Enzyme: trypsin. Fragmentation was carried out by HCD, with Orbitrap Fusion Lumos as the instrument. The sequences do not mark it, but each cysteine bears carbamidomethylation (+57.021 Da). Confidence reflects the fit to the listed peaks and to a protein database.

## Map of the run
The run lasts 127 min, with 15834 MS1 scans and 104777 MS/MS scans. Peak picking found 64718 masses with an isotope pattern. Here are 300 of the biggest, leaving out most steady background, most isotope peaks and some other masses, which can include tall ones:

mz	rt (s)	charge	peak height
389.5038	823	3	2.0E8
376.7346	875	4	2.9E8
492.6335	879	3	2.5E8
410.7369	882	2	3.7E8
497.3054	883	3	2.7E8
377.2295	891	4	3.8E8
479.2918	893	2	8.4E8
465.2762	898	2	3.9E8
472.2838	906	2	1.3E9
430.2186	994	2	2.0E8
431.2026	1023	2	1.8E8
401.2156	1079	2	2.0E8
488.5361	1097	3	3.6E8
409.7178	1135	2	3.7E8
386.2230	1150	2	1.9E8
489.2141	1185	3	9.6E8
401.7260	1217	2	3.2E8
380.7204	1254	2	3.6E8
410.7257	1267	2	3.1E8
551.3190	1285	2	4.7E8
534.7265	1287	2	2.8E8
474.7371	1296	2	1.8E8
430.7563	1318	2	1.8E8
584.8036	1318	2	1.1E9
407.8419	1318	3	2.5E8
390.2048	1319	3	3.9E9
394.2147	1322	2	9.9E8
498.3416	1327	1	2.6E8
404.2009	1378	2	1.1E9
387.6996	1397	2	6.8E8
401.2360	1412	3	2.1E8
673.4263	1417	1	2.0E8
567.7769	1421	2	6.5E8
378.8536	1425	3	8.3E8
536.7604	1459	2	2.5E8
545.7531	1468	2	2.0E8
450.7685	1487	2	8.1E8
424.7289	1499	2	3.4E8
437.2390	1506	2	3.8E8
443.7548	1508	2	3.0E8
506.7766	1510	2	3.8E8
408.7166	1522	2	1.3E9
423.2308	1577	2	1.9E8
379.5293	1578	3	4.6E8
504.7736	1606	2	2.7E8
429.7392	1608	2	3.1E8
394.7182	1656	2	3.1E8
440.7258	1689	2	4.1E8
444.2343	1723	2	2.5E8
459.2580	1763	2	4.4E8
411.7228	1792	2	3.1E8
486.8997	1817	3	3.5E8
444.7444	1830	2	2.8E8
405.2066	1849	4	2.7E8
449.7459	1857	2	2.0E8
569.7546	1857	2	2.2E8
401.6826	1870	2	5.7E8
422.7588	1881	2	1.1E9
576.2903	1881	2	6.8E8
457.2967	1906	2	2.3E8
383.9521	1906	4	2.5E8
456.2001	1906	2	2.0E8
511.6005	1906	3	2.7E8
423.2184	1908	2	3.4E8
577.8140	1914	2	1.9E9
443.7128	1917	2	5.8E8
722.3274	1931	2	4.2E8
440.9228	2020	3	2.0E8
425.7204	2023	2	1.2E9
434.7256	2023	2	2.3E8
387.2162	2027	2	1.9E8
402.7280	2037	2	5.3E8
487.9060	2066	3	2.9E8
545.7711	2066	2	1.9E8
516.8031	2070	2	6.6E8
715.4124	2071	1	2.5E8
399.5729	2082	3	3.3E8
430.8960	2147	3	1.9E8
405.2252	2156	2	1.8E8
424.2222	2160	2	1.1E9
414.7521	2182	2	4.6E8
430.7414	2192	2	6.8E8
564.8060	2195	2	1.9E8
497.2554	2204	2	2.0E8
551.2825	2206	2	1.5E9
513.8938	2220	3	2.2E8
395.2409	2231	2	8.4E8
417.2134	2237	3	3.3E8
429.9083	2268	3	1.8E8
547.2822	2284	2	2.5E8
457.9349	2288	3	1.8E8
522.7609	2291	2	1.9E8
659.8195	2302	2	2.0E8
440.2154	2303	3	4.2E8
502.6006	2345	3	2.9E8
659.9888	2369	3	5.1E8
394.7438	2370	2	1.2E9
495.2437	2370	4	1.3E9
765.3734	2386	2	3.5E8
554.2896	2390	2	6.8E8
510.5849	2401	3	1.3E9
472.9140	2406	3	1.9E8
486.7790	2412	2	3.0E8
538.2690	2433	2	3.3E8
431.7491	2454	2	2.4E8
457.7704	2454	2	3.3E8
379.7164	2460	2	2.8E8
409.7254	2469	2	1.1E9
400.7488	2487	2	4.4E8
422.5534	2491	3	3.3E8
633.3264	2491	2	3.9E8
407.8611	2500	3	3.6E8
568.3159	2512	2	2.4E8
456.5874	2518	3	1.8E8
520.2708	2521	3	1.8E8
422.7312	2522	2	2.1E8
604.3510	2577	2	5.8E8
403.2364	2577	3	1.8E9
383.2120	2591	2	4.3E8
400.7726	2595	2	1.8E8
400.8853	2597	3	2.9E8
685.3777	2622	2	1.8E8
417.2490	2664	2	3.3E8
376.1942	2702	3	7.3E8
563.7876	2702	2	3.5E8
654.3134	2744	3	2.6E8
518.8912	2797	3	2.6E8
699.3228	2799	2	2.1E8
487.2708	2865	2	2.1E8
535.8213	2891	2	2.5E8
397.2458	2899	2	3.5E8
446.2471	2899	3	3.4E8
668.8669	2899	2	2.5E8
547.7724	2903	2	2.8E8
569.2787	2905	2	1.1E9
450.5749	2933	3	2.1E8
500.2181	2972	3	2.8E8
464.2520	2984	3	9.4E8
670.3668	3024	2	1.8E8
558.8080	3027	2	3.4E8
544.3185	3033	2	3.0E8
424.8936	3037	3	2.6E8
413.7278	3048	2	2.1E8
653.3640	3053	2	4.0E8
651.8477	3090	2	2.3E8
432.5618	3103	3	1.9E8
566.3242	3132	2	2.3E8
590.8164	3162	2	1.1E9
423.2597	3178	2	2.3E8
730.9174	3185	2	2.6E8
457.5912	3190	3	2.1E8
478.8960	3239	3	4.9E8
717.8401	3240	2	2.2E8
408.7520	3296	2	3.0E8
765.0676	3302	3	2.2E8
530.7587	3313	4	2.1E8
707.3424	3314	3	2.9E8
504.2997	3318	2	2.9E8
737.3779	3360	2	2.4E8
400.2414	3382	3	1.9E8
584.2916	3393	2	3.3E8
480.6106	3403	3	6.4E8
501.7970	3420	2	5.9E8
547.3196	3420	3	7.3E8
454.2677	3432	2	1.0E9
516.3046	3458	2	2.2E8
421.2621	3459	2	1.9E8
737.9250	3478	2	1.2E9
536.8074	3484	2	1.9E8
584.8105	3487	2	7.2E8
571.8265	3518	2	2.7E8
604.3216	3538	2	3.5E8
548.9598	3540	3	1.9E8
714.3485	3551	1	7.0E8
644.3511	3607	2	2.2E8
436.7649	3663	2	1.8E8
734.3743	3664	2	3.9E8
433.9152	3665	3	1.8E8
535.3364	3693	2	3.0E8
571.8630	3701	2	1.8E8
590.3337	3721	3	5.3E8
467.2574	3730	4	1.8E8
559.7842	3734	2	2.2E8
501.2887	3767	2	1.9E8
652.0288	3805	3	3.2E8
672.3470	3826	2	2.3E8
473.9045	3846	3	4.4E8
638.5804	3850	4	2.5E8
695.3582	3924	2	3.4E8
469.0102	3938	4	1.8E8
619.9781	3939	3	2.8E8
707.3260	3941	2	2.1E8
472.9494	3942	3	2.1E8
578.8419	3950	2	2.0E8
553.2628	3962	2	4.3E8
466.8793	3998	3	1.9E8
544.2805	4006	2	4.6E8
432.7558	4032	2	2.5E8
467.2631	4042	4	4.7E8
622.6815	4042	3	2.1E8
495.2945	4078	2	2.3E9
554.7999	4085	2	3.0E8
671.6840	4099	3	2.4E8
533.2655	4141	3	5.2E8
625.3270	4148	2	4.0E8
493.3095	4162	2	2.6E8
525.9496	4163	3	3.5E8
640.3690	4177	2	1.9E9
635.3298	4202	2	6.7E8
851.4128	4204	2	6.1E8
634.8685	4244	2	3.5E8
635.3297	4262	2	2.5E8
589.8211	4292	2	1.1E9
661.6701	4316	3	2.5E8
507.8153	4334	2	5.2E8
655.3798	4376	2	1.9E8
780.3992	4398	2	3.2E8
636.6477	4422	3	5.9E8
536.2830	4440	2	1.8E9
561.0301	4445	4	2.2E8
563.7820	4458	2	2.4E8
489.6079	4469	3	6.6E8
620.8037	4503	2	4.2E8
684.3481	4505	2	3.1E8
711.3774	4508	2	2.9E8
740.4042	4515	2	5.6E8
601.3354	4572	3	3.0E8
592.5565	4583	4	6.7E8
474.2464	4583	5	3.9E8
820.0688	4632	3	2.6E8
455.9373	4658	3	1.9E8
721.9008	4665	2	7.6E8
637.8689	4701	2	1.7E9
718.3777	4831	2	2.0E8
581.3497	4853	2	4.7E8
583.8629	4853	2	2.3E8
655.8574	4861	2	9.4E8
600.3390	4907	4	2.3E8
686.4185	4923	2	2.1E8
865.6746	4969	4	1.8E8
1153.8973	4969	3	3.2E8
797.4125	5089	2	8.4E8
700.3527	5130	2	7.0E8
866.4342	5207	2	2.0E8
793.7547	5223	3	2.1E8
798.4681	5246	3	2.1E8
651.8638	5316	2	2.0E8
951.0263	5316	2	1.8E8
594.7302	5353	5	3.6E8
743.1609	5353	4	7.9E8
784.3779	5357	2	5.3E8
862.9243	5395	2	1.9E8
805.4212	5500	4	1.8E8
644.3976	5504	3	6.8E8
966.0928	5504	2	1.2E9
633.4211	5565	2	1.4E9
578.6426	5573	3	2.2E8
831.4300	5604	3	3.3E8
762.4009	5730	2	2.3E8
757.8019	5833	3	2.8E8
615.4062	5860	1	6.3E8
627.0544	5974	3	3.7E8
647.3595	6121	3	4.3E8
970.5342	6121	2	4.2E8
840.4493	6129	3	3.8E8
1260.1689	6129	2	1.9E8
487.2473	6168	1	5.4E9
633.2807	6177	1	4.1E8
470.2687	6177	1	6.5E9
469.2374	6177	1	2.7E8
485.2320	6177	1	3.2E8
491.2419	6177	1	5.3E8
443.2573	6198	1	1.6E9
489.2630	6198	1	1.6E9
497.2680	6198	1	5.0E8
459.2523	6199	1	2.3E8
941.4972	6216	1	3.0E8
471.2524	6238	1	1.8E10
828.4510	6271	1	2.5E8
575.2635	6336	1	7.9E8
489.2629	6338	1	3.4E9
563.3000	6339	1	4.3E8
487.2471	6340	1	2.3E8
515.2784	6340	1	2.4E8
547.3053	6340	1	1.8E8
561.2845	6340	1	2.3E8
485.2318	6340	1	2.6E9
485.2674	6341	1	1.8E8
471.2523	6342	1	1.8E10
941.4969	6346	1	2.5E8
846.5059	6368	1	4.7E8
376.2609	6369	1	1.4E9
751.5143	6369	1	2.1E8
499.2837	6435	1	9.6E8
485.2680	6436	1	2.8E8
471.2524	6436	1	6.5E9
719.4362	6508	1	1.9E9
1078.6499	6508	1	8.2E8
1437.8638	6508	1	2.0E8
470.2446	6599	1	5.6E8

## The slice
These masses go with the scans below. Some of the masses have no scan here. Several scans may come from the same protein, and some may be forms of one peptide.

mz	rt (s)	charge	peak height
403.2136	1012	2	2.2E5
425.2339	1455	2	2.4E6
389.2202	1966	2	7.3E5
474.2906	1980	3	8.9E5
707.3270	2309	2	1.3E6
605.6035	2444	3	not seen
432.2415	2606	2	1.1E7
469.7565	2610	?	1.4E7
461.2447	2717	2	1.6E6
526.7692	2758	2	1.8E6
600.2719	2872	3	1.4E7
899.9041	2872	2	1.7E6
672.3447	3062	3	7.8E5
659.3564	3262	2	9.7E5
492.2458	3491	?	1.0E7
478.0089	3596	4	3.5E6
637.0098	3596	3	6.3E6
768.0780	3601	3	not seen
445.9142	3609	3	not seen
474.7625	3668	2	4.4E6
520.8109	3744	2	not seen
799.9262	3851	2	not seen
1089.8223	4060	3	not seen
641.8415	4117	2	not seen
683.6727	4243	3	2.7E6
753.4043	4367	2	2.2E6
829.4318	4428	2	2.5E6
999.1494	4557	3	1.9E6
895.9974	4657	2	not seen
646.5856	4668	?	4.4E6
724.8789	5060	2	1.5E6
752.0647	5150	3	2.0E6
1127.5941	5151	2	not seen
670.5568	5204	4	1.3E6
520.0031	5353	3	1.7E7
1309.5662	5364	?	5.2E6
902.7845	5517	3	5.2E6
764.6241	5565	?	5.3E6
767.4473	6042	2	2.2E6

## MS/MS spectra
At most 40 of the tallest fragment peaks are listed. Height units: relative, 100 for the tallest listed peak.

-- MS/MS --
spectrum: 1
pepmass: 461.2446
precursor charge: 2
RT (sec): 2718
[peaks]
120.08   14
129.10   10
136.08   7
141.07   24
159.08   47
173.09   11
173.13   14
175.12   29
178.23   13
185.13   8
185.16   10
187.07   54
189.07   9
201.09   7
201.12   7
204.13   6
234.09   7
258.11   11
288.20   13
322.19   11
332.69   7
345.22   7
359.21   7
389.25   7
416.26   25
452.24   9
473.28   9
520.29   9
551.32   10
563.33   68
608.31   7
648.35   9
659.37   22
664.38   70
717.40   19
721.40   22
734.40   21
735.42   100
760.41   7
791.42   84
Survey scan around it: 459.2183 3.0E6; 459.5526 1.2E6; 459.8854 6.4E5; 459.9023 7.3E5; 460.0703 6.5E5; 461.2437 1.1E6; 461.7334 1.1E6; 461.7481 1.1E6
Fragment ions: immonium F = 120.08, a2 = 159.08, internal AT = 173.09, y1 = 175.12, b2 = 187.07, internal EA = 201.09, b3 = 258.11, y2 = 288.20, y5²⁺ = 332.69, y6-H2O²⁺ = 359.21, y3 = 416.26, prec-H2O²⁺ = 452.24, y4 = 563.33, y5 = 664.38, y6-H2O = 717.40, y6 = 735.42
Best hit: GEATFQLR
Match confidence: 0.99
Lower-ranked matches: none close

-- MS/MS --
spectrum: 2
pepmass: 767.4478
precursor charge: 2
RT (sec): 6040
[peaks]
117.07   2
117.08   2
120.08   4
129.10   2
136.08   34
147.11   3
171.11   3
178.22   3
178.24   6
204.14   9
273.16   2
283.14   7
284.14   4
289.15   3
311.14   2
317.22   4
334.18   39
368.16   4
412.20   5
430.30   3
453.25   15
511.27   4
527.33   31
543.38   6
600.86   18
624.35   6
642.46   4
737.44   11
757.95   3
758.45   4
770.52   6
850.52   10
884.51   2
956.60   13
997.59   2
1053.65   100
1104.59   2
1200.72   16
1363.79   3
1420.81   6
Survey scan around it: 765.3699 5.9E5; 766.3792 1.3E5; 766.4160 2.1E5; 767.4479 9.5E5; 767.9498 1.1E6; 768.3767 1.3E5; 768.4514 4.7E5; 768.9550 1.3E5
Fragment ions: immonium F = 120.08, y1-H2O = 129.10, immonium Y = 136.08, y1 = 147.11, b2 = 171.11, y2 = 204.14, internal YF-CO = 283.14, internal PW = 284.14, internal YF = 311.14, y3 = 317.22, b3 = 334.18, internal GYF = 368.16, internal PWQ = 412.20, y4 = 430.30, internal PWQV = 511.27, y9²⁺ = 527.33, y5 = 543.38, y10²⁺ = 600.86, internal PWQVL = 624.35, y6 = 642.46, internal PWQVLL = 737.44, prec-H2O²⁺ = 758.45, y7 = 770.52, y8 = 956.60, y9 = 1053.65, b9 = 1104.59, y10 = 1200.72, y11 = 1363.79, y12 = 1420.81
Best hit: LGYFPWQVLLLGK
Match confidence: 0.99
Lower-ranked matches: none close

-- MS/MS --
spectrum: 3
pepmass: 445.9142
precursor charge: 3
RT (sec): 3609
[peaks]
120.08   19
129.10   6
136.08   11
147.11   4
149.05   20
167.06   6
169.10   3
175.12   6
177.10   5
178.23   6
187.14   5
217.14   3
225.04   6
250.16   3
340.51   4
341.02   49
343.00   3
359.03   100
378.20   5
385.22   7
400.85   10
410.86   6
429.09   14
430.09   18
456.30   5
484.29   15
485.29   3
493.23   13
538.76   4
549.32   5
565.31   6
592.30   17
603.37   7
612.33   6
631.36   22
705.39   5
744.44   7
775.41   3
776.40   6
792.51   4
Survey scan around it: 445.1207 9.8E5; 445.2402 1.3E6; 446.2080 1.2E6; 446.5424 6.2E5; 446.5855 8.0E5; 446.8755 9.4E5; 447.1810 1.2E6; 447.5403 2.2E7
Fragment ions: immonium F = 120.08, y1-H2O = 129.10, y1 = 147.11, y4 = 378.20, b3 = 385.22, a4 = 456.30, b4 = 484.29, y5 = 493.23, y6 = 592.30, a5 = 603.37, b5 = 631.36, y7 = 705.39, b6 = 744.44
Best hit: RDIVFLVDGSSK
Match confidence: 0.99
Lower-ranked matches: none close

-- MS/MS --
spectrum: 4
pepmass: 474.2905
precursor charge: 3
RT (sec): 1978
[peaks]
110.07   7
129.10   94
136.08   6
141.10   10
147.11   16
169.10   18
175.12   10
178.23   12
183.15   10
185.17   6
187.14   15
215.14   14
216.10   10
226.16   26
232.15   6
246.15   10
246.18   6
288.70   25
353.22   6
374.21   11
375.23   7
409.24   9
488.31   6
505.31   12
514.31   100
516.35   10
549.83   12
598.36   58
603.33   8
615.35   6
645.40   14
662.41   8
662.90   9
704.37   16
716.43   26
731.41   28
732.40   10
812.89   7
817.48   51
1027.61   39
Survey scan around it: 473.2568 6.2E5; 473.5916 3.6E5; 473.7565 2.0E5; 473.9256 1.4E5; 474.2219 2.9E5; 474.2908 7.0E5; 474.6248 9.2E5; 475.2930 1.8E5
Fragment ions: y1-H2O = 129.10, internal PA-CO = 141.10, y1 = 147.11, internal PA = 169.10, internal IT-CO = 187.14, internal IT = 215.14, b2 = 226.16, b5²⁺ = 246.15, b7²⁺ = 353.22, y7²⁺ = 409.24, y9-H2O²⁺ = 505.31, y9²⁺ = 514.31, y4 = 516.35, y10²⁺ = 549.83, y11²⁺ = 598.36, y5 = 645.40, y12²⁺ = 662.41, y12²⁺ 13C = 662.90, y6 = 716.43, y7 = 817.48, y9 = 1027.61
Best hit: PKPAPITAEIQKK
Match confidence: 0.99
Lower-ranked matches: none close

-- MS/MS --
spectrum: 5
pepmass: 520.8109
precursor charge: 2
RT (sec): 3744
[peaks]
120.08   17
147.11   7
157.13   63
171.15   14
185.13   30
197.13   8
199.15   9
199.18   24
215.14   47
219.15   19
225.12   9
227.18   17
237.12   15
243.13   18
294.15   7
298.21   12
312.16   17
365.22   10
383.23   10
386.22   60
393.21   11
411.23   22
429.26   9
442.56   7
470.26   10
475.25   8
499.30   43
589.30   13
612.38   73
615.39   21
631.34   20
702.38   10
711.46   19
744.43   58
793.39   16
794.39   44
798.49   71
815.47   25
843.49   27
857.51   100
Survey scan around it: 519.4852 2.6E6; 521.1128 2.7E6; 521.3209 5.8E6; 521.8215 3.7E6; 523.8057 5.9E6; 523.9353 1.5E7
Fragment ions: a2 = 215.14, b2-H2O = 225.12, b2 = 243.13, b3-H2O = 312.16, y3 = 386.22, b4-H2O = 411.23, y4 = 499.30, y5 = 612.38, y6 = 711.46, y7 = 798.49
Best hit: ELSVLLPNR
Match confidence: 0.99
Lower-ranked matches: none close

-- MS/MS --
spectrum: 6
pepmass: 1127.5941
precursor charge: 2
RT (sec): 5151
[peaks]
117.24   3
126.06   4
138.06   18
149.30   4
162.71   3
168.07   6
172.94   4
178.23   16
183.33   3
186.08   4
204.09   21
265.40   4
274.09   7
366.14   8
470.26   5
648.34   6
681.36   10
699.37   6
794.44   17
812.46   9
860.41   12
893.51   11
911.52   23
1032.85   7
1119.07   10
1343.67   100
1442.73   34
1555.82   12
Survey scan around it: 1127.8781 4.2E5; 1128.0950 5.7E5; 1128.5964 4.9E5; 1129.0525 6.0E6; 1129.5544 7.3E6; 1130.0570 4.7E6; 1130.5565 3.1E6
Fragment ions: b5 = 470.26, y6 = 648.34, b7-H2O = 681.36, b7 = 699.37, b8-H2O = 794.44, b8 = 812.46, y8 = 860.41, b9-H2O = 893.51, b9 = 911.52, prec-NH3²⁺ = 1119.07, y12 = 1343.67, y13 = 1442.73, y14 = 1555.82
Best hit: PATLSQTIVPICLPDSGLSER
Match confidence: 0.90
Lower-ranked matches: none close

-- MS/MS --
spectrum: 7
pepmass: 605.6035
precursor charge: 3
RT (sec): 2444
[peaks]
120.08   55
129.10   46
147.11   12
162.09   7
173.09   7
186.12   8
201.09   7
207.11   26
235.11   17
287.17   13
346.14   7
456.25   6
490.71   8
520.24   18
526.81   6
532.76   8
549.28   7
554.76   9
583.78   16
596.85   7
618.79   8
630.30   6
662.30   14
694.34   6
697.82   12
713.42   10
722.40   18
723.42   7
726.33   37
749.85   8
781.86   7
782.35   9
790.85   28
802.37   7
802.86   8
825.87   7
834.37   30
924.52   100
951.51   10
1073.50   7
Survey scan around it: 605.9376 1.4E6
Fragment ions: immonium F = 120.08, y1-H2O = 129.10, y1 = 147.11, a2 = 207.11, b2 = 235.11, b3-H2O = 346.14, y4-CH4SO = 456.25, y4 = 520.24, y10²⁺ = 618.79, y11-CH4SO²⁺ = 630.30, y11²⁺ = 662.30, y13-CH4SO²⁺ = 694.34, y12²⁺ = 697.82, y13²⁺ = 726.33, y14-H2O²⁺ = 781.86, y14-H2O²⁺ 13C = 782.35, y14²⁺ = 790.85, y15-CH4SO²⁺ = 802.37, y15-CH4SO²⁺ 13C = 802.86, y15-NH3²⁺ = 825.87, y15²⁺ = 834.37, y9 = 1073.50
Best hit: FSEGASYSDHTLPM[Oxidation]EK
Match confidence: 0.99
Lower-ranked matches: none close

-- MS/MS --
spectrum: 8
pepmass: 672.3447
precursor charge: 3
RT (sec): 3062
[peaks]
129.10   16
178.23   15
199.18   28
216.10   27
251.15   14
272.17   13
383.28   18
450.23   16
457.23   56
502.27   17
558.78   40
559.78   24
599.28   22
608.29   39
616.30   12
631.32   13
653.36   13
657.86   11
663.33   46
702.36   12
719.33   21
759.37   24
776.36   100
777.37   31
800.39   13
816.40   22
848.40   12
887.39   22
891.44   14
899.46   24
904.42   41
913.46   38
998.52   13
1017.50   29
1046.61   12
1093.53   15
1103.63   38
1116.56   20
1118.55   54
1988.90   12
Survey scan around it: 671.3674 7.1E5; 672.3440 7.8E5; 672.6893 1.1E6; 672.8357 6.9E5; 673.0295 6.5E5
Fragment ions: b2 = 216.10, y10²⁺ = 558.78, y6 = 719.33, y7 = 776.36, b9 = 800.39, y8-NH3 = 887.39, b10 = 899.46, y8 = 904.42, b11 = 998.52, y9 = 1017.50, y10 = 1116.56
Best hit: NTAVQAGSAVVLQGGEETQR
Match confidence: 0.90
Lower-ranked matches: none close

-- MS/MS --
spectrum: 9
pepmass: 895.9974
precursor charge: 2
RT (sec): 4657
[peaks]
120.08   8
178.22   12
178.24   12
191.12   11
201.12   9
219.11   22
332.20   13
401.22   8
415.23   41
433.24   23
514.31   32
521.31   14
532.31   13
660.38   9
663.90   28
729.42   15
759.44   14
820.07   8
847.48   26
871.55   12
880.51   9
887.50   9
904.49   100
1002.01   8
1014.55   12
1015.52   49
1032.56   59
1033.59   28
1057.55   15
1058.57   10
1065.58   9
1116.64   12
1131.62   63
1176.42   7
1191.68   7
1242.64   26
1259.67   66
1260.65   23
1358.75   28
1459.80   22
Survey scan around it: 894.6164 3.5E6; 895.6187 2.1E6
Fragment ions: immonium F = 120.08, a2 = 191.12, internal TV = 201.12, b2 = 219.11, b3 = 332.20, b4-H2O = 415.23, b4 = 433.24, b5-H2O = 514.31, y4 = 521.31, b5 = 532.31, b6 = 660.38, b7 = 759.44, y7 = 847.48, b8 = 887.50, y8 = 904.49, y9-H2O = 1014.55, y9-NH3 = 1015.52, y9 = 1032.56, y10 = 1131.62, y11-NH3 = 1242.64, y11 = 1259.67, y12 = 1358.75, y13 = 1459.80
Best hit: AFITVQVQGPTQNFIK
Match confidence: 0.99
Lower-ranked matches: none close

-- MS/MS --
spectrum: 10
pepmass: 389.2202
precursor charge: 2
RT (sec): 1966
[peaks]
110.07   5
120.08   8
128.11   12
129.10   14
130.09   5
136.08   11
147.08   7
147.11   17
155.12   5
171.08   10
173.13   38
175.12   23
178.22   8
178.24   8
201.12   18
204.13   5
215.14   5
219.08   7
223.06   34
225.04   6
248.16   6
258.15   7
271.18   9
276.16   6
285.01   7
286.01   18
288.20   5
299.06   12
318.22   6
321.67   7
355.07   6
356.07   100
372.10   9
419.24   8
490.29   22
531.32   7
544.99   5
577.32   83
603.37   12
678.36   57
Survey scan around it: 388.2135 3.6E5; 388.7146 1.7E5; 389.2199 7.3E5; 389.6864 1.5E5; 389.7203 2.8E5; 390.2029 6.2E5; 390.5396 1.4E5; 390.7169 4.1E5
Fragment ions: a2 = 173.13, y1 = 175.12, b2 = 201.12, y2-NH3 = 271.18, y2 = 288.20, y3 = 419.24, y4 = 490.29, y5 = 577.32, y6 = 678.36
Best hit: VTSAMLR
Match confidence: 0.99
Lower-ranked matches: none close

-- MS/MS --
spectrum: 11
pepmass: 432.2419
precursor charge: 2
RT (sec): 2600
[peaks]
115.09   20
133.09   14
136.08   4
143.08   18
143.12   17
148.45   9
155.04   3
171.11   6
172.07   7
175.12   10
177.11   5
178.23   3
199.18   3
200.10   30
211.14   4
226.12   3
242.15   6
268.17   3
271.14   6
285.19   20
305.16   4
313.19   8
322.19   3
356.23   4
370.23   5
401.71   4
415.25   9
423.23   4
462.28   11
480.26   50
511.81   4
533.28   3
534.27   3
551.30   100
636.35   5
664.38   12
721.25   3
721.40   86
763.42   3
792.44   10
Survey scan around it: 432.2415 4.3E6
Fragment ions: a2 = 115.09, b2 = 143.08, internal GL-CO = 143.12, internal GL = 171.11, y1 = 175.12, b3 = 200.10, internal AGL = 242.15, a4 = 285.19, y2-NH3 = 305.16, b4 = 313.19, y2 = 322.19, y3 = 423.23, y4 = 480.26, y5-H2O = 533.28, y5-NH3 = 534.27, y5 = 551.30, y6 = 664.38, y7 = 721.40, y8 = 792.44
Best hit: AAGLAGTFR
Match confidence: 0.99
Lower-ranked matches: none close

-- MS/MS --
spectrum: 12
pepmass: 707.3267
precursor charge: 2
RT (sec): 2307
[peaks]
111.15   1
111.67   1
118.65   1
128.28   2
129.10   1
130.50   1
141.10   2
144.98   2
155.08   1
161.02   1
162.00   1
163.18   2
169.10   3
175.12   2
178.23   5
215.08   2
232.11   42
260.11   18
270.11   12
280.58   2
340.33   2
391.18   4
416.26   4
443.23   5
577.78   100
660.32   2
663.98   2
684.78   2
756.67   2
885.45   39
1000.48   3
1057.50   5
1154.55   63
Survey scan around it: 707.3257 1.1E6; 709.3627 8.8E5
Fragment ions: internal PG = 155.08, y1 = 175.12, a2 = 232.11, b2 = 260.11, internal PGD = 270.11, y4 = 416.26, y8²⁺ = 443.23, y11²⁺ = 577.78, y8 = 885.45, y9 = 1000.48, y10 = 1057.50, y11 = 1154.55
Best hit: CVPGDPQEDGALR
Match confidence: 0.99
Lower-ranked matches: none close

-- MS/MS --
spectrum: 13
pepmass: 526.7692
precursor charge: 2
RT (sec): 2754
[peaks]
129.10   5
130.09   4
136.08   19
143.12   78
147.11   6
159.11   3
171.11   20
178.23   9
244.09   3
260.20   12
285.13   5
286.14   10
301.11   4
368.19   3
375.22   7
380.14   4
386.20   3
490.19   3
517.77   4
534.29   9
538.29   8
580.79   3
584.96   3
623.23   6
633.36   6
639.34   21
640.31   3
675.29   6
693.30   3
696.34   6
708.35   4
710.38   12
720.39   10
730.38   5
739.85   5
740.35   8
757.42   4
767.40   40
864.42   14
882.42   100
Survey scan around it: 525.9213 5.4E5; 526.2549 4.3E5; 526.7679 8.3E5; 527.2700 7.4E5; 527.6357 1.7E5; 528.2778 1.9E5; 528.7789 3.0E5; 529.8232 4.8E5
Fragment ions: y1-H2O = 129.10, y1-NH3 = 130.09, immonium Y = 136.08, a2 = 143.12, y1 = 147.11, b2 = 171.11, internal DGA = 244.09, y2 = 260.20, b3 = 286.14, y3 = 375.22, internal TYD = 380.14, prec-H2O²⁺ = 517.77, y4 = 538.29, y5 = 639.34, y6 = 710.38, y7 = 767.40, y8-H2O = 864.42, y8 = 882.42
Best hit: GLDGATYDLK
Match confidence: 0.99
Lower-ranked matches: none close

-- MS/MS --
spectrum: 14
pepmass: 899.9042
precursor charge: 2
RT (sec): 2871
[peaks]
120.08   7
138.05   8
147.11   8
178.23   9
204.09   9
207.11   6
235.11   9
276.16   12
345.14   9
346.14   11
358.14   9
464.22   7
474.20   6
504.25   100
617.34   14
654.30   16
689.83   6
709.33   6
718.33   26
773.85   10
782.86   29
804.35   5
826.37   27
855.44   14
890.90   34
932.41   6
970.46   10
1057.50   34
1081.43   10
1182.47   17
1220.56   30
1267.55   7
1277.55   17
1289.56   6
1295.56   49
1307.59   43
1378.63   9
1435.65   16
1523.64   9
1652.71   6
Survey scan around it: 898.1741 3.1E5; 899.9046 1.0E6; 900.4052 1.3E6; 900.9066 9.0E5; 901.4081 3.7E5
Against scan 7, this peptide measures about 15.99 Da lighter. The peaks in common include scan 7's b2 and y1. Moved by the same mass, divided by the ion's charge: that scan's y4 to 504.25, y9 to 1057.50, y11²⁺ to 654.30, y12²⁺ to 689.83, y13²⁺ to 718.33.
Fragment ions: immonium F = 120.08, y1 = 147.11, a2 = 207.11, b2 = 235.11, y2 = 276.16, internal SEGA = 345.14, b3-H2O = 346.14, internal PME = 358.14, b5-H2O = 474.20, y4 = 504.25, y5 = 617.34, y11²⁺ = 654.30, y12²⁺ = 689.83, y13-H2O²⁺ = 709.33, y13²⁺ = 718.33, y14-H2O²⁺ = 773.85, y14²⁺ = 782.86, y15²⁺ = 826.37, y7 = 855.44, prec-H2O²⁺ = 890.90, y8 = 970.46, y9 = 1057.50, b10 = 1081.43, b11 = 1182.47, y10 = 1220.56, b12-H2O = 1277.55, b12 = 1295.56, y11 = 1307.59, y12 = 1378.63, y13 = 1435.65, b14 = 1523.64, b15 = 1652.71
Best hit: FSEGASYSDHTLPMEK
Match confidence: 0.99
Lower-ranked matches: none close

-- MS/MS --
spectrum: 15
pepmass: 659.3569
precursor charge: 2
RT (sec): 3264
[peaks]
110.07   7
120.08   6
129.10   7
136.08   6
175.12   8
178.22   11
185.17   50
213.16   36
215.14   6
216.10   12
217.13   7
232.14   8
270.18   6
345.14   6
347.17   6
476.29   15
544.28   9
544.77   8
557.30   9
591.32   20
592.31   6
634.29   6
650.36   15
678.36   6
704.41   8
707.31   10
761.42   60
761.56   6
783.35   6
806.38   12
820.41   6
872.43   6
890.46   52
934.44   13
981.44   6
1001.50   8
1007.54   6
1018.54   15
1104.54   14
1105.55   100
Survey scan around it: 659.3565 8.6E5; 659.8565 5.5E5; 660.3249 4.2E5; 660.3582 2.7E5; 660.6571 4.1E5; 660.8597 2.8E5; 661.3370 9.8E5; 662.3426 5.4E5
Fragment ions: y1 = 175.12, a2 = 185.17, b2 = 213.16, internal LT = 215.14, internal SQ = 216.10, internal SQE = 345.14, y4 = 476.29, y10-H2O²⁺ = 544.28, y10-NH3²⁺ = 544.77, b5 = 557.30, y5 = 591.32, prec-H2O²⁺ = 650.36, y6 = 704.41, y7 = 761.42, y8-H2O = 872.43, y8 = 890.46, y9-NH3 = 1001.50, y9 = 1018.54, y10 = 1105.55
Best hit: VLSQEGIDSLTR
Match confidence: 0.99
Lower-ranked matches: none close

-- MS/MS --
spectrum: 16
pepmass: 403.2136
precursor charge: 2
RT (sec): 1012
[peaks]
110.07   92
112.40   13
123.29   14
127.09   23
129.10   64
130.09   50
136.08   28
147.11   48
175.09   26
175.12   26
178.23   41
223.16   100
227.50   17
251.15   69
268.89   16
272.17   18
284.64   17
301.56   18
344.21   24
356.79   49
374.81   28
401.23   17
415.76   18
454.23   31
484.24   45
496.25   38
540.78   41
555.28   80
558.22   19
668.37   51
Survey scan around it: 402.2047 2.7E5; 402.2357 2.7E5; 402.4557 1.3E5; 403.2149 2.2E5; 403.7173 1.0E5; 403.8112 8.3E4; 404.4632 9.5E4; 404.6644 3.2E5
Fragment ions: immonium H = 110.07, y1-H2O = 129.10, y1-NH3 = 130.09, immonium Y = 136.08, y1 = 147.11, a2 = 223.16, b2 = 251.15, y4 = 454.23, b5 = 496.25, y5 = 555.28, y6 = 668.37
Best hit: HITGSYK
Match confidence: 0.90
Lower-ranked matches: none close

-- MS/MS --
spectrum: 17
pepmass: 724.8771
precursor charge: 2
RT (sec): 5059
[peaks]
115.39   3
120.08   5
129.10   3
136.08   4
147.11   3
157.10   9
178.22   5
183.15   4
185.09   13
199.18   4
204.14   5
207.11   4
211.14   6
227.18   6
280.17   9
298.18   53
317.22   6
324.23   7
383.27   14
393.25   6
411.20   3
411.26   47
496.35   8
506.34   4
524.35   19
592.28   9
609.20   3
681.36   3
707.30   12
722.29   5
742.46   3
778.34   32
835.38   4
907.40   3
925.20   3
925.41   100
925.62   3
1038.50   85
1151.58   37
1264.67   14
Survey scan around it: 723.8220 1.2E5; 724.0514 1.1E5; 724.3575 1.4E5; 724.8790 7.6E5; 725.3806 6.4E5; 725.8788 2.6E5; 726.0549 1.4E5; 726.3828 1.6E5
Fragment ions: immonium F = 120.08, y1-H2O = 129.10, y1 = 147.11, a2 = 157.10, internal PL-CO = 183.15, b2 = 185.09, internal LL-CO = 199.18, y2 = 204.14, internal PL = 211.14, internal LL = 227.18, b3-H2O = 280.17, b3 = 298.18, y3 = 317.22, internal PLL = 324.23, a4 = 383.27, b4-H2O = 393.25, b4 = 411.26, a5 = 496.35, b5-H2O = 506.34, b5 = 524.35, y5 = 592.28, y12²⁺ = 681.36, y6 = 707.30, b7 = 742.46, y7 = 778.34, y8-H2O = 907.40, y8 = 925.41, y9 = 1038.50, y10 = 1151.58, y11 = 1264.67
Best hit: SPLLIFADCDLGK
Match confidence: 0.99
Lower-ranked matches: none close

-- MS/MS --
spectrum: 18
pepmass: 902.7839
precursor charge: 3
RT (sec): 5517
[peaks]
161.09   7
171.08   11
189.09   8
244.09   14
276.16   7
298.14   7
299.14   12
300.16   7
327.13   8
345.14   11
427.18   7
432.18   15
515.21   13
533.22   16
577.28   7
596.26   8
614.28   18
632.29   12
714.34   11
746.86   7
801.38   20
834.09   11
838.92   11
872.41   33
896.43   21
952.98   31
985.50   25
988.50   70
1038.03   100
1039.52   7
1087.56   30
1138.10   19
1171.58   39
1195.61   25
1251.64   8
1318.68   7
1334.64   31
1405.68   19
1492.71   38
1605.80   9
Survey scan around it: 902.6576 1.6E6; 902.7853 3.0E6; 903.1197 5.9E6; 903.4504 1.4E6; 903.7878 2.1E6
Fragment ions: a2 = 161.09, b2-H2O = 171.08, b2 = 189.09, internal QD = 244.09, y2 = 276.16, b3-H2O = 299.14, internal ALD = 300.16, internal TQD-H2O = 327.13, internal TQD = 345.14, b4 = 432.18, b5-H2O = 515.21, b5 = 533.22, y5 = 577.28, b6-H2O = 614.28, b6 = 632.29, y6 = 714.34, y13²⁺ = 746.86, y7 = 801.38, y15²⁺ = 838.92, y8 = 872.41, y16²⁺ = 896.43, y17²⁺ = 952.98, y9 = 985.50, y18²⁺ = 988.50, y19²⁺ = 1038.03, y20²⁺ = 1087.56, y21²⁺ = 1138.10, y10 = 1171.58, y22²⁺ = 1195.61, y11 = 1334.64, y12 = 1405.68, y13 = 1492.71, y14 = 1605.80
Best hit: STQDTVVALDALSAYWIASHTAEEK
Match confidence: 0.75
Lower-ranked matches: another sequence or form [0.25]

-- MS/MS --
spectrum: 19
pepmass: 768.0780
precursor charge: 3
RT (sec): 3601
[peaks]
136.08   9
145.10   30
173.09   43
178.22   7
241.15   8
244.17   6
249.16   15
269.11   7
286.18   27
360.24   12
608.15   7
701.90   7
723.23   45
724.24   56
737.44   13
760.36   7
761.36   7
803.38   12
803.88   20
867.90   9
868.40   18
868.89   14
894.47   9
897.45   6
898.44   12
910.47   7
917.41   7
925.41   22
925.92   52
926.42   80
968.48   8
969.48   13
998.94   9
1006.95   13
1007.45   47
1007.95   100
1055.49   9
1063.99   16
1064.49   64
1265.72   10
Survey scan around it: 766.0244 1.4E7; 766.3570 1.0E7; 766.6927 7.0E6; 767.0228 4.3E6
Fragment ions: a2 = 173.09, y6 = 737.44, b9 = 894.47
Best hit: AEATTLHVAPQGSAMVVSTFRK as its M+1 isotope
Match confidence: 0.50
Lower-ranked matches: another sequence or form [0.50]

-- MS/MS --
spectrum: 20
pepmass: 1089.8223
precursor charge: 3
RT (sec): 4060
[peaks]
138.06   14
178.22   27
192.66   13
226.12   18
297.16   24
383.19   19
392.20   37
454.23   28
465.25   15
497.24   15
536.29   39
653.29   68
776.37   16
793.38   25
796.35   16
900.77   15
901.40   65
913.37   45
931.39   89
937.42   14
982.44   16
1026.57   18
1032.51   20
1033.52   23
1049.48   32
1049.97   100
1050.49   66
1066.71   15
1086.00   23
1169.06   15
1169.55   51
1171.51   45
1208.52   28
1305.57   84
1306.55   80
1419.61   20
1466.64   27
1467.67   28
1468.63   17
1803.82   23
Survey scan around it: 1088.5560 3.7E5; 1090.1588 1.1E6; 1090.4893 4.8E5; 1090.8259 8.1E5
Fragment ions: internal APG = 226.12, internal APQ = 297.16, internal PGVE = 383.19, y4 = 392.20, internal PEQV = 454.23, internal PAAPQ = 465.25, internal PGVEN = 497.24, internal PAAPQA = 536.29, y12²⁺ = 653.29, y7 = 796.35, y17²⁺ = 901.40, b8-H2O = 913.37, b8 = 931.39, y20²⁺ = 1049.48, y23²⁺ = 1169.06, y11 = 1208.52, y12 = 1305.57, y13 = 1419.61, b14 = 1466.64
Best hit: CSETPEQVPAAPQAPGVENPPEADCMIGMGK
Match confidence: 0.90
Lower-ranked matches: none close

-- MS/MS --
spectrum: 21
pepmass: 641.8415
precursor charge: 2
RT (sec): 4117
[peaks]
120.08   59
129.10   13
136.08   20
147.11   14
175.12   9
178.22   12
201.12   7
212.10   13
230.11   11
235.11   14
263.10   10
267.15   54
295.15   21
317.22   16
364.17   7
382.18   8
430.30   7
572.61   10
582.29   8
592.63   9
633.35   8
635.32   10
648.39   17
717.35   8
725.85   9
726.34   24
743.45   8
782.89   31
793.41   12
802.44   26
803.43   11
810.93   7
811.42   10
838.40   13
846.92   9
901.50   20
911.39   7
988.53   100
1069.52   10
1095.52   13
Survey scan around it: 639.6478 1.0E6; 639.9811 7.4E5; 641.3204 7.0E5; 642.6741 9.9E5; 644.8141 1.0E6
Fragment ions: immonium F = 120.08, y1-H2O = 129.10, y1 = 147.11, internal FS = 235.11, a2 = 267.15, b2 = 295.15, y3 = 317.22, b3-H2O = 364.17, b3 = 382.18, y4 = 430.30, y7 = 802.44, y8 = 901.50, y9 = 988.53
Best hit: FFSVEQDIAVK
Match confidence: 0.99
Lower-ranked matches: none close

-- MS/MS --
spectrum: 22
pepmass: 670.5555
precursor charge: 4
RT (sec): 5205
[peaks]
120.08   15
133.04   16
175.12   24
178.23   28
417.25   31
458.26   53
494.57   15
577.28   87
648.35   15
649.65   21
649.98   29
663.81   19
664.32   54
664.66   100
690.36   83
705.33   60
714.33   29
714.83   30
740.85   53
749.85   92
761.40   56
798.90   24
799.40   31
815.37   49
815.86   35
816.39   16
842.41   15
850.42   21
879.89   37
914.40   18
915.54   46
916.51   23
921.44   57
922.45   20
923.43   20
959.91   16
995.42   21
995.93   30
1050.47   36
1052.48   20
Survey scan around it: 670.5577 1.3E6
Fragment ions: immonium C(cam) = 133.04, y1 = 175.12, y3 = 417.25, y4 = 577.28, b11²⁺ = 663.81, y5 = 690.36, b12-H2O²⁺ = 705.33, b12²⁺ = 714.33, b12²⁺ 13C = 714.83, b13-H2O²⁺ = 740.85, b13²⁺ = 749.85, y6 = 761.40, b14²⁺ = 815.37, b15²⁺ = 879.89, y7 = 921.44, b16²⁺ = 959.91, b17²⁺ = 995.42, b17²⁺ 13C = 995.93, y8 = 1050.47
Best hit: KPDRDDWENGLTAMECALCLER
Match confidence: 0.90
Lower-ranked matches: none close

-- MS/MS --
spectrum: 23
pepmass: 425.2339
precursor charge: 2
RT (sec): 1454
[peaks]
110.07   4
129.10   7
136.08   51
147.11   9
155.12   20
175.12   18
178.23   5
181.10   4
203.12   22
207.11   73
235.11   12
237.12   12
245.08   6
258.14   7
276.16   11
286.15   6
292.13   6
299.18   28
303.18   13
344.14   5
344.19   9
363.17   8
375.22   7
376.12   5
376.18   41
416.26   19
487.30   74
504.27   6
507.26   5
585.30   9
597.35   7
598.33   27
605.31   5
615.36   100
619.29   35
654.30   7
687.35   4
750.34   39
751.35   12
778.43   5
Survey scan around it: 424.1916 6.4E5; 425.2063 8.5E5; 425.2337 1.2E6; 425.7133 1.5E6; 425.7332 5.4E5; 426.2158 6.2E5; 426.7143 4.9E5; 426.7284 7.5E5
Fragment ions: immonium Y = 136.08, y1 = 175.12, a2 = 207.11, b2 = 235.11, y2-NH3 = 286.15, internal YQ = 292.13, y2 = 303.18, b3 = 363.17, y3 = 416.26, y4 = 487.30, y5-NH3 = 598.33, y5 = 615.36, y6 = 778.43
Best hit: AYQAIQR
Match confidence: 0.99
Lower-ranked matches: none close
Probable co-eluting peptide: VMDEVEK, charge 2, m/z 425.20; its peaks: y1 = 147.11, y2 = 276.16, y3 = 375.22, y4 = 504.27, y5 = 619.29, y6 = 750.34

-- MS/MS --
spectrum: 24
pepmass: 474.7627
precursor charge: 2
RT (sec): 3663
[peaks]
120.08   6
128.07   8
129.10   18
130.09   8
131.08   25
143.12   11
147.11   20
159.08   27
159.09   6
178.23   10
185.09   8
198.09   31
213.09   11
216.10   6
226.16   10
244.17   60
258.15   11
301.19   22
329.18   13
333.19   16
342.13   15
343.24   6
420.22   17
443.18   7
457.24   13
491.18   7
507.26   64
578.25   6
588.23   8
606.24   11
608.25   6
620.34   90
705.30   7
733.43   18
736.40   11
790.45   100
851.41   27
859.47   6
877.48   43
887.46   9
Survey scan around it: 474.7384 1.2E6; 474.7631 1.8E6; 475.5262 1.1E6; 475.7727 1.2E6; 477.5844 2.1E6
Fragment ions: y1-H2O = 129.10, y1-NH3 = 130.09, a2 = 131.08, y1 = 147.11, b2 = 159.08, immonium W = 159.09, b3-H2O = 198.09, b3 = 216.10, internal SGL = 258.15, a4 = 301.19, b4 = 329.18, y2 = 333.19, y3 = 420.22, y4 = 507.26, y5 = 620.34, y6 = 733.43, y7 = 790.45, y8-H2O = 859.47, y8 = 877.48
Best hit: ASGLLSSWK
Match confidence: 0.99
Lower-ranked matches: none close

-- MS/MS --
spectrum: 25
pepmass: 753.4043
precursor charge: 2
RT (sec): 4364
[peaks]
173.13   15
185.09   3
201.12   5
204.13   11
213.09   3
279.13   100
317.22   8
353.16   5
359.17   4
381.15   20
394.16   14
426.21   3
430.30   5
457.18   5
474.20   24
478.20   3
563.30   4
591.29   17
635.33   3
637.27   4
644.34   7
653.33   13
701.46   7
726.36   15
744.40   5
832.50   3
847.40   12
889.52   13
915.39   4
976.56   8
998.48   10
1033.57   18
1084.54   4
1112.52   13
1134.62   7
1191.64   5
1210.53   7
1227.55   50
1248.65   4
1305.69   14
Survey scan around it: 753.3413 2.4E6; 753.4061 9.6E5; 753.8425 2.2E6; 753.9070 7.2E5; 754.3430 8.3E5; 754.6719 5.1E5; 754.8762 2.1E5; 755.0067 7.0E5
Fragment ions: a2 = 173.13, b2 = 201.12, y2 = 204.13, y3 = 317.22, y4 = 430.30, y15-H2O²⁺ = 644.34, y7 = 701.46, prec-H2O²⁺ = 744.40, y8 = 832.50, y9 = 889.52, y10 = 976.56, y11 = 1033.57, y12 = 1134.62, y13 = 1191.64, y15 = 1305.69
Best hit: SLGGGTGSGMGTLLLGK
Match confidence: 0.99
Lower-ranked matches: none close

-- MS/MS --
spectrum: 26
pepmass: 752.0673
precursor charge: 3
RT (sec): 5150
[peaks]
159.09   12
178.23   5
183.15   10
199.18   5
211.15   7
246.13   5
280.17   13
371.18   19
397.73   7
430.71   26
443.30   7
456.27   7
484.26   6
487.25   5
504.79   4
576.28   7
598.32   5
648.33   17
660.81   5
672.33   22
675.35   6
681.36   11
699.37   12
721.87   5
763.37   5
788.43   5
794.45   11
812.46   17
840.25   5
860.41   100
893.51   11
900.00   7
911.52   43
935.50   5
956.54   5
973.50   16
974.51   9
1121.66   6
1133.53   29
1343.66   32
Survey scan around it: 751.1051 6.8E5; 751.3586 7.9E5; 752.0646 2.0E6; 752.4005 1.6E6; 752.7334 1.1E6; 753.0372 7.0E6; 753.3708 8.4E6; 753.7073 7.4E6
Same neutral mass as scan 6, in a different charge state and at about the same time. The peaks in common include scan 6's b7, b8, b9, y6, y8 and y12.
Fragment ions: internal PI-CO = 183.15, internal PI = 211.15, internal PIC = 371.18, y8²⁺ = 430.71, internal PICL = 484.26, y9²⁺ = 487.25, b6 = 598.32, y6 = 648.33, y12²⁺ = 672.33, b7-H2O = 681.36, b7 = 699.37, y13²⁺ = 721.87, y7 = 763.37, b8-H2O = 794.45, b8 = 812.46, y8 = 860.41, b9-H2O = 893.51, b9 = 911.52, y9 = 973.50, b11 = 1121.66, y10 = 1133.53, y12 = 1343.66
Best hit: PATLSQTIVPICLPDSGLSER
Match confidence: 0.90
Lower-ranked matches: none close

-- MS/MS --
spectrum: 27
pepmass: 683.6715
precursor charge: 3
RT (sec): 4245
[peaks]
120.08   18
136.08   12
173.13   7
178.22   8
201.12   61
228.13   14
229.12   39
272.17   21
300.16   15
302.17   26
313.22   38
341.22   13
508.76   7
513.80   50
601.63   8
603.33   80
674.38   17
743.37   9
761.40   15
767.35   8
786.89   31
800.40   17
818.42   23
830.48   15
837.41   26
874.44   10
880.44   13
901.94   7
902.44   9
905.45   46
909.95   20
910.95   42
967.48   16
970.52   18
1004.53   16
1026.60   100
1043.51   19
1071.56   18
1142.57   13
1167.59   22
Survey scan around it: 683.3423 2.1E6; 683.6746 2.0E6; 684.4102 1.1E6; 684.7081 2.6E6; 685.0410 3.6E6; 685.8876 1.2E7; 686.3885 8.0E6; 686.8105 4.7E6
Fragment ions: immonium F = 120.08, a2 = 201.12, b2 = 229.12, y14²⁺ = 743.37, y15²⁺ = 786.89, y7 = 800.40, y16²⁺ = 837.41, y17-H2O²⁺ = 901.94, y17-NH3²⁺ = 902.44, y17²⁺ = 910.95, y18²⁺ = 967.48, y9 = 970.52, y10 = 1071.56
Best hit: DIFTSDADLTGISNHSSIR
Match confidence: 0.90
Lower-ranked matches: none close
Probable co-eluting peptide: LDAAMAGHIYVSGSAPSFPR, charge 3, m/z 683.01; its peaks: y2 = 272.17, b3 = 300.16, y5 = 603.33, y7 = 761.40, b8 = 767.35, y8 = 818.42, b9 = 880.44, y9 = 905.45, b10 = 1043.51, b11 = 1142.57, y11 = 1167.59

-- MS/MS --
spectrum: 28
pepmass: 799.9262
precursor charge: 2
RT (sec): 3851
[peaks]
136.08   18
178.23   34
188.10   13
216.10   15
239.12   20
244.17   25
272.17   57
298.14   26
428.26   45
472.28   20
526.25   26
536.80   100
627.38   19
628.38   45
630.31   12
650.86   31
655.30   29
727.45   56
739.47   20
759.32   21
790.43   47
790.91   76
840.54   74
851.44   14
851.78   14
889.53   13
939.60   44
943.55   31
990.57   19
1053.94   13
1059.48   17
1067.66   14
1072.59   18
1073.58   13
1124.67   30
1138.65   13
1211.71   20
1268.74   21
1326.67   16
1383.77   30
Fragment ions: a2 = 188.10, b2 = 216.10, y2 = 272.17, y4 = 428.26, y6 = 628.38, y7 = 727.45, b8 = 759.32, prec-H2O²⁺ = 790.91, y8 = 840.54, y9 = 939.60, y10 = 1067.66, y11 = 1124.67, y12 = 1211.71, y13 = 1268.74, y14 = 1383.77
Best hit: NTDGSGQVIVSIGVPR
Match confidence: 0.90
Lower-ranked matches: none close

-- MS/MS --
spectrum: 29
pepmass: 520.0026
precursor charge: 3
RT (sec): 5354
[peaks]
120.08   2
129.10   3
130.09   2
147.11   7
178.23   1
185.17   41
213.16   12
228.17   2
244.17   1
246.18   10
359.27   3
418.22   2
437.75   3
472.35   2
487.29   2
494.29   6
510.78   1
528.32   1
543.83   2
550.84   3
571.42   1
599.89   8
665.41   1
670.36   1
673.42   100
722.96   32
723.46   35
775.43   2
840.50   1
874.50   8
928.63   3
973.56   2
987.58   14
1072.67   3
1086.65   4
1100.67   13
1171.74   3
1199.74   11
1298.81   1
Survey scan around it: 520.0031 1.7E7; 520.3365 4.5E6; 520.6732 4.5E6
Fragment ions: immonium F = 120.08, y1-H2O = 129.10, y1-NH3 = 130.09, y1 = 147.11, a2 = 185.17, b2 = 213.16, y2-H2O = 228.17, y2 = 246.18, y3 = 359.27, internal FNR = 418.22, b7²⁺ = 437.75, y4 = 472.35, b8²⁺ = 494.29, b9²⁺ = 543.83, y5 = 571.42, y10²⁺ = 599.89, y11²⁺ = 673.42, y12²⁺ = 722.96, y12²⁺ 13C = 723.46, b7 = 874.50, y8 = 928.63, b8 = 987.58, b9 = 1086.65, a10 = 1171.74, b10 = 1199.74
Best hit: IVFNRPFLVLIVK
Match confidence: 0.99
Lower-ranked matches: none close

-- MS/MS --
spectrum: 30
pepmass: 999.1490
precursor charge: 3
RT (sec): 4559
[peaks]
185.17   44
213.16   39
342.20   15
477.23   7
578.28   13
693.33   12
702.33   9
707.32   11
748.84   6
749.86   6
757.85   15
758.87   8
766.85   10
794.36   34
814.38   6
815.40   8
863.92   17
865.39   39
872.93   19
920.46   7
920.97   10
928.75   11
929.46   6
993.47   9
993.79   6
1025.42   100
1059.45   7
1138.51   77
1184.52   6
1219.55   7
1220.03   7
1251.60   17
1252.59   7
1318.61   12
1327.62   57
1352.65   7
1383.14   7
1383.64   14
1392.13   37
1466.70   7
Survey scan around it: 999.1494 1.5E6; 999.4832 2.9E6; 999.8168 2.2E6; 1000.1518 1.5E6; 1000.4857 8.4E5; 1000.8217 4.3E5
Fragment ions: a2 = 185.17, b2 = 213.16, b3 = 342.20, y5 = 477.23, y6 = 578.28, y7 = 707.32, y8 = 794.36, b15-H2O²⁺ = 863.92, y9 = 865.39, b15²⁺ = 872.93, b16-H2O²⁺ = 920.46, b16-H2O²⁺ 13C = 920.97, b16²⁺ = 929.46, prec-NH3³⁺ = 993.47, y10 = 1025.42, y11 = 1138.51, y12 = 1251.60, y24-H2O²⁺ = 1318.61, y24²⁺ = 1327.62, y13 = 1352.65, y25-H2O²⁺ = 1383.14, y25-NH3²⁺ = 1383.64, y25²⁺ = 1392.13
Best hit: LVEPEGIEREETFNTLLCASETGGSEK
Match confidence: 0.90
Lower-ranked matches: none close

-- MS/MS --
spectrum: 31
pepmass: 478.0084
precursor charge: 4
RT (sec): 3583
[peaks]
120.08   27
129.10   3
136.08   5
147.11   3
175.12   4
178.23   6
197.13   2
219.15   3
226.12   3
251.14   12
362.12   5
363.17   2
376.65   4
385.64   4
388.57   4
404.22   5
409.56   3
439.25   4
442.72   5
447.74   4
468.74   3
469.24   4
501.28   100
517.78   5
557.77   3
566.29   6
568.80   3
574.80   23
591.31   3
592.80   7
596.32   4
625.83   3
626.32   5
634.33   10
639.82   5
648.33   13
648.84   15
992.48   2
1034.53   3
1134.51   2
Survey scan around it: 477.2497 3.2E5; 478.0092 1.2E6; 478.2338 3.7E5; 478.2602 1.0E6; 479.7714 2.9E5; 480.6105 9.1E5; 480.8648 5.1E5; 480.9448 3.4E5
Fragment ions: immonium F = 120.08, immonium Y = 136.08, y1 = 175.12, internal PQ = 226.12, y4²⁺ = 251.14, y3 = 404.22, y4 = 501.28, b8²⁺ = 517.78, b9-NH3²⁺ = 566.29, b9²⁺ = 574.80, b10-NH3²⁺ = 639.82, b10²⁺ = 648.33, b10²⁺ 13C = 648.84, b8 = 1034.53
Best hit: FRKPYNVENFIPQTR
Match confidence: 0.90
Lower-ranked matches: none close

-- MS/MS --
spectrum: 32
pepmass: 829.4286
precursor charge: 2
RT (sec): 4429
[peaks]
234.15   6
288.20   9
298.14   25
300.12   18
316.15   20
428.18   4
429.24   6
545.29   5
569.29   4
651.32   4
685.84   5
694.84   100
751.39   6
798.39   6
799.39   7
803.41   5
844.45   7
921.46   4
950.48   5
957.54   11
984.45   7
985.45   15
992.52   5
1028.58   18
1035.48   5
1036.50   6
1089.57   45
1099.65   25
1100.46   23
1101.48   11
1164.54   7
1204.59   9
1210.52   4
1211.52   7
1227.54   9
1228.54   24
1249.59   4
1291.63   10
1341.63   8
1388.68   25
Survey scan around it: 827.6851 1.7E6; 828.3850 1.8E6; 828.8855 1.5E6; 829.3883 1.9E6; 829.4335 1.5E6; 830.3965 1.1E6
Fragment ions: y2 = 234.15, internal PSD = 300.12, y11²⁺ = 545.29, b6 = 569.29, y14-H2O²⁺ = 685.84, y14²⁺ = 694.84, y15²⁺ = 751.39, y10 = 992.52, y11 = 1089.57, y12 = 1204.59, y13 = 1291.63, y14 = 1388.68
Best hit: VGIPSDPSADMGALISK
Match confidence: 0.90
Lower-ranked matches: none close
Probable co-eluting peptide: DSLLQDGEFTM[Oxidation]DLR, charge 2, m/z 828.39; its peaks: y2 = 288.20, b3 = 316.15, b4 = 429.24, y5 = 651.32, y6 = 798.39, y8 = 984.45, y10 = 1227.54

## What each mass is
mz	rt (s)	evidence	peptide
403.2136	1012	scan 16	HITGSYK
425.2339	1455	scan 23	AYQAIQR
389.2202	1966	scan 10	VTSAMLR
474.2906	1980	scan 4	PKPAPITAEIQKK
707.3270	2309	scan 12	CVPGDPQEDGALR
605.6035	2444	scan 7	FSEGASYSDHTLPM[Oxidation]EK
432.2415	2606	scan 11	AAGLAGTFR
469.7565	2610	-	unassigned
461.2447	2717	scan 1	GEATFQLR
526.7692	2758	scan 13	GLDGATYDLK
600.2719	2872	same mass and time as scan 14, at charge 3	FSEGASYSDHTLPMEK
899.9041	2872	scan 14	FSEGASYSDHTLPMEK
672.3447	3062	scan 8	NTAVQAGSAVVLQGGEETQR
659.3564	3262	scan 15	VLSQEGIDSLTR
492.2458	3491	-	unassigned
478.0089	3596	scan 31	FRKPYNVENFIPQTR
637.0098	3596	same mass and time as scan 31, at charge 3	FRKPYNVENFIPQTR
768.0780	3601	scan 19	AEATTLHVAPQGSAMVVSTFRK as its M+1 isotope (uncertain)
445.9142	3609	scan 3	RDIVFLVDGSSK
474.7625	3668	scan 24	ASGLLSSWK
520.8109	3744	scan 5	ELSVLLPNR
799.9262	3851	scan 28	NTDGSGQVIVSIGVPR
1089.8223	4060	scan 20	CSETPEQVPAAPQAPGVENPPEADCMIGMGK
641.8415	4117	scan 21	FFSVEQDIAVK
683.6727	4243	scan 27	DIFTSDADLTGISNHSSIR
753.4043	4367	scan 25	SLGGGTGSGMGTLLLGK
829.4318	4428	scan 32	VGIPSDPSADMGALISK
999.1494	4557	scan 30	LVEPEGIEREETFNTLLCASETGGSEK
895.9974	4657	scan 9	AFITVQVQGPTQNFIK
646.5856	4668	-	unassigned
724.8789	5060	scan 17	SPLLIFADCDLGK
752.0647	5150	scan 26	PATLSQTIVPICLPDSGLSER
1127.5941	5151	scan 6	PATLSQTIVPICLPDSGLSER
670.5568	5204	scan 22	KPDRDDWENGLTAMECALCLER
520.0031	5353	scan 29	IVFNRPFLVLIVK
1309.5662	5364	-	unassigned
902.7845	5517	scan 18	STQDTVVALDALSAYWIASHTAEEK (uncertain)
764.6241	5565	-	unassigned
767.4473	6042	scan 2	LGYFPWQVLLLGK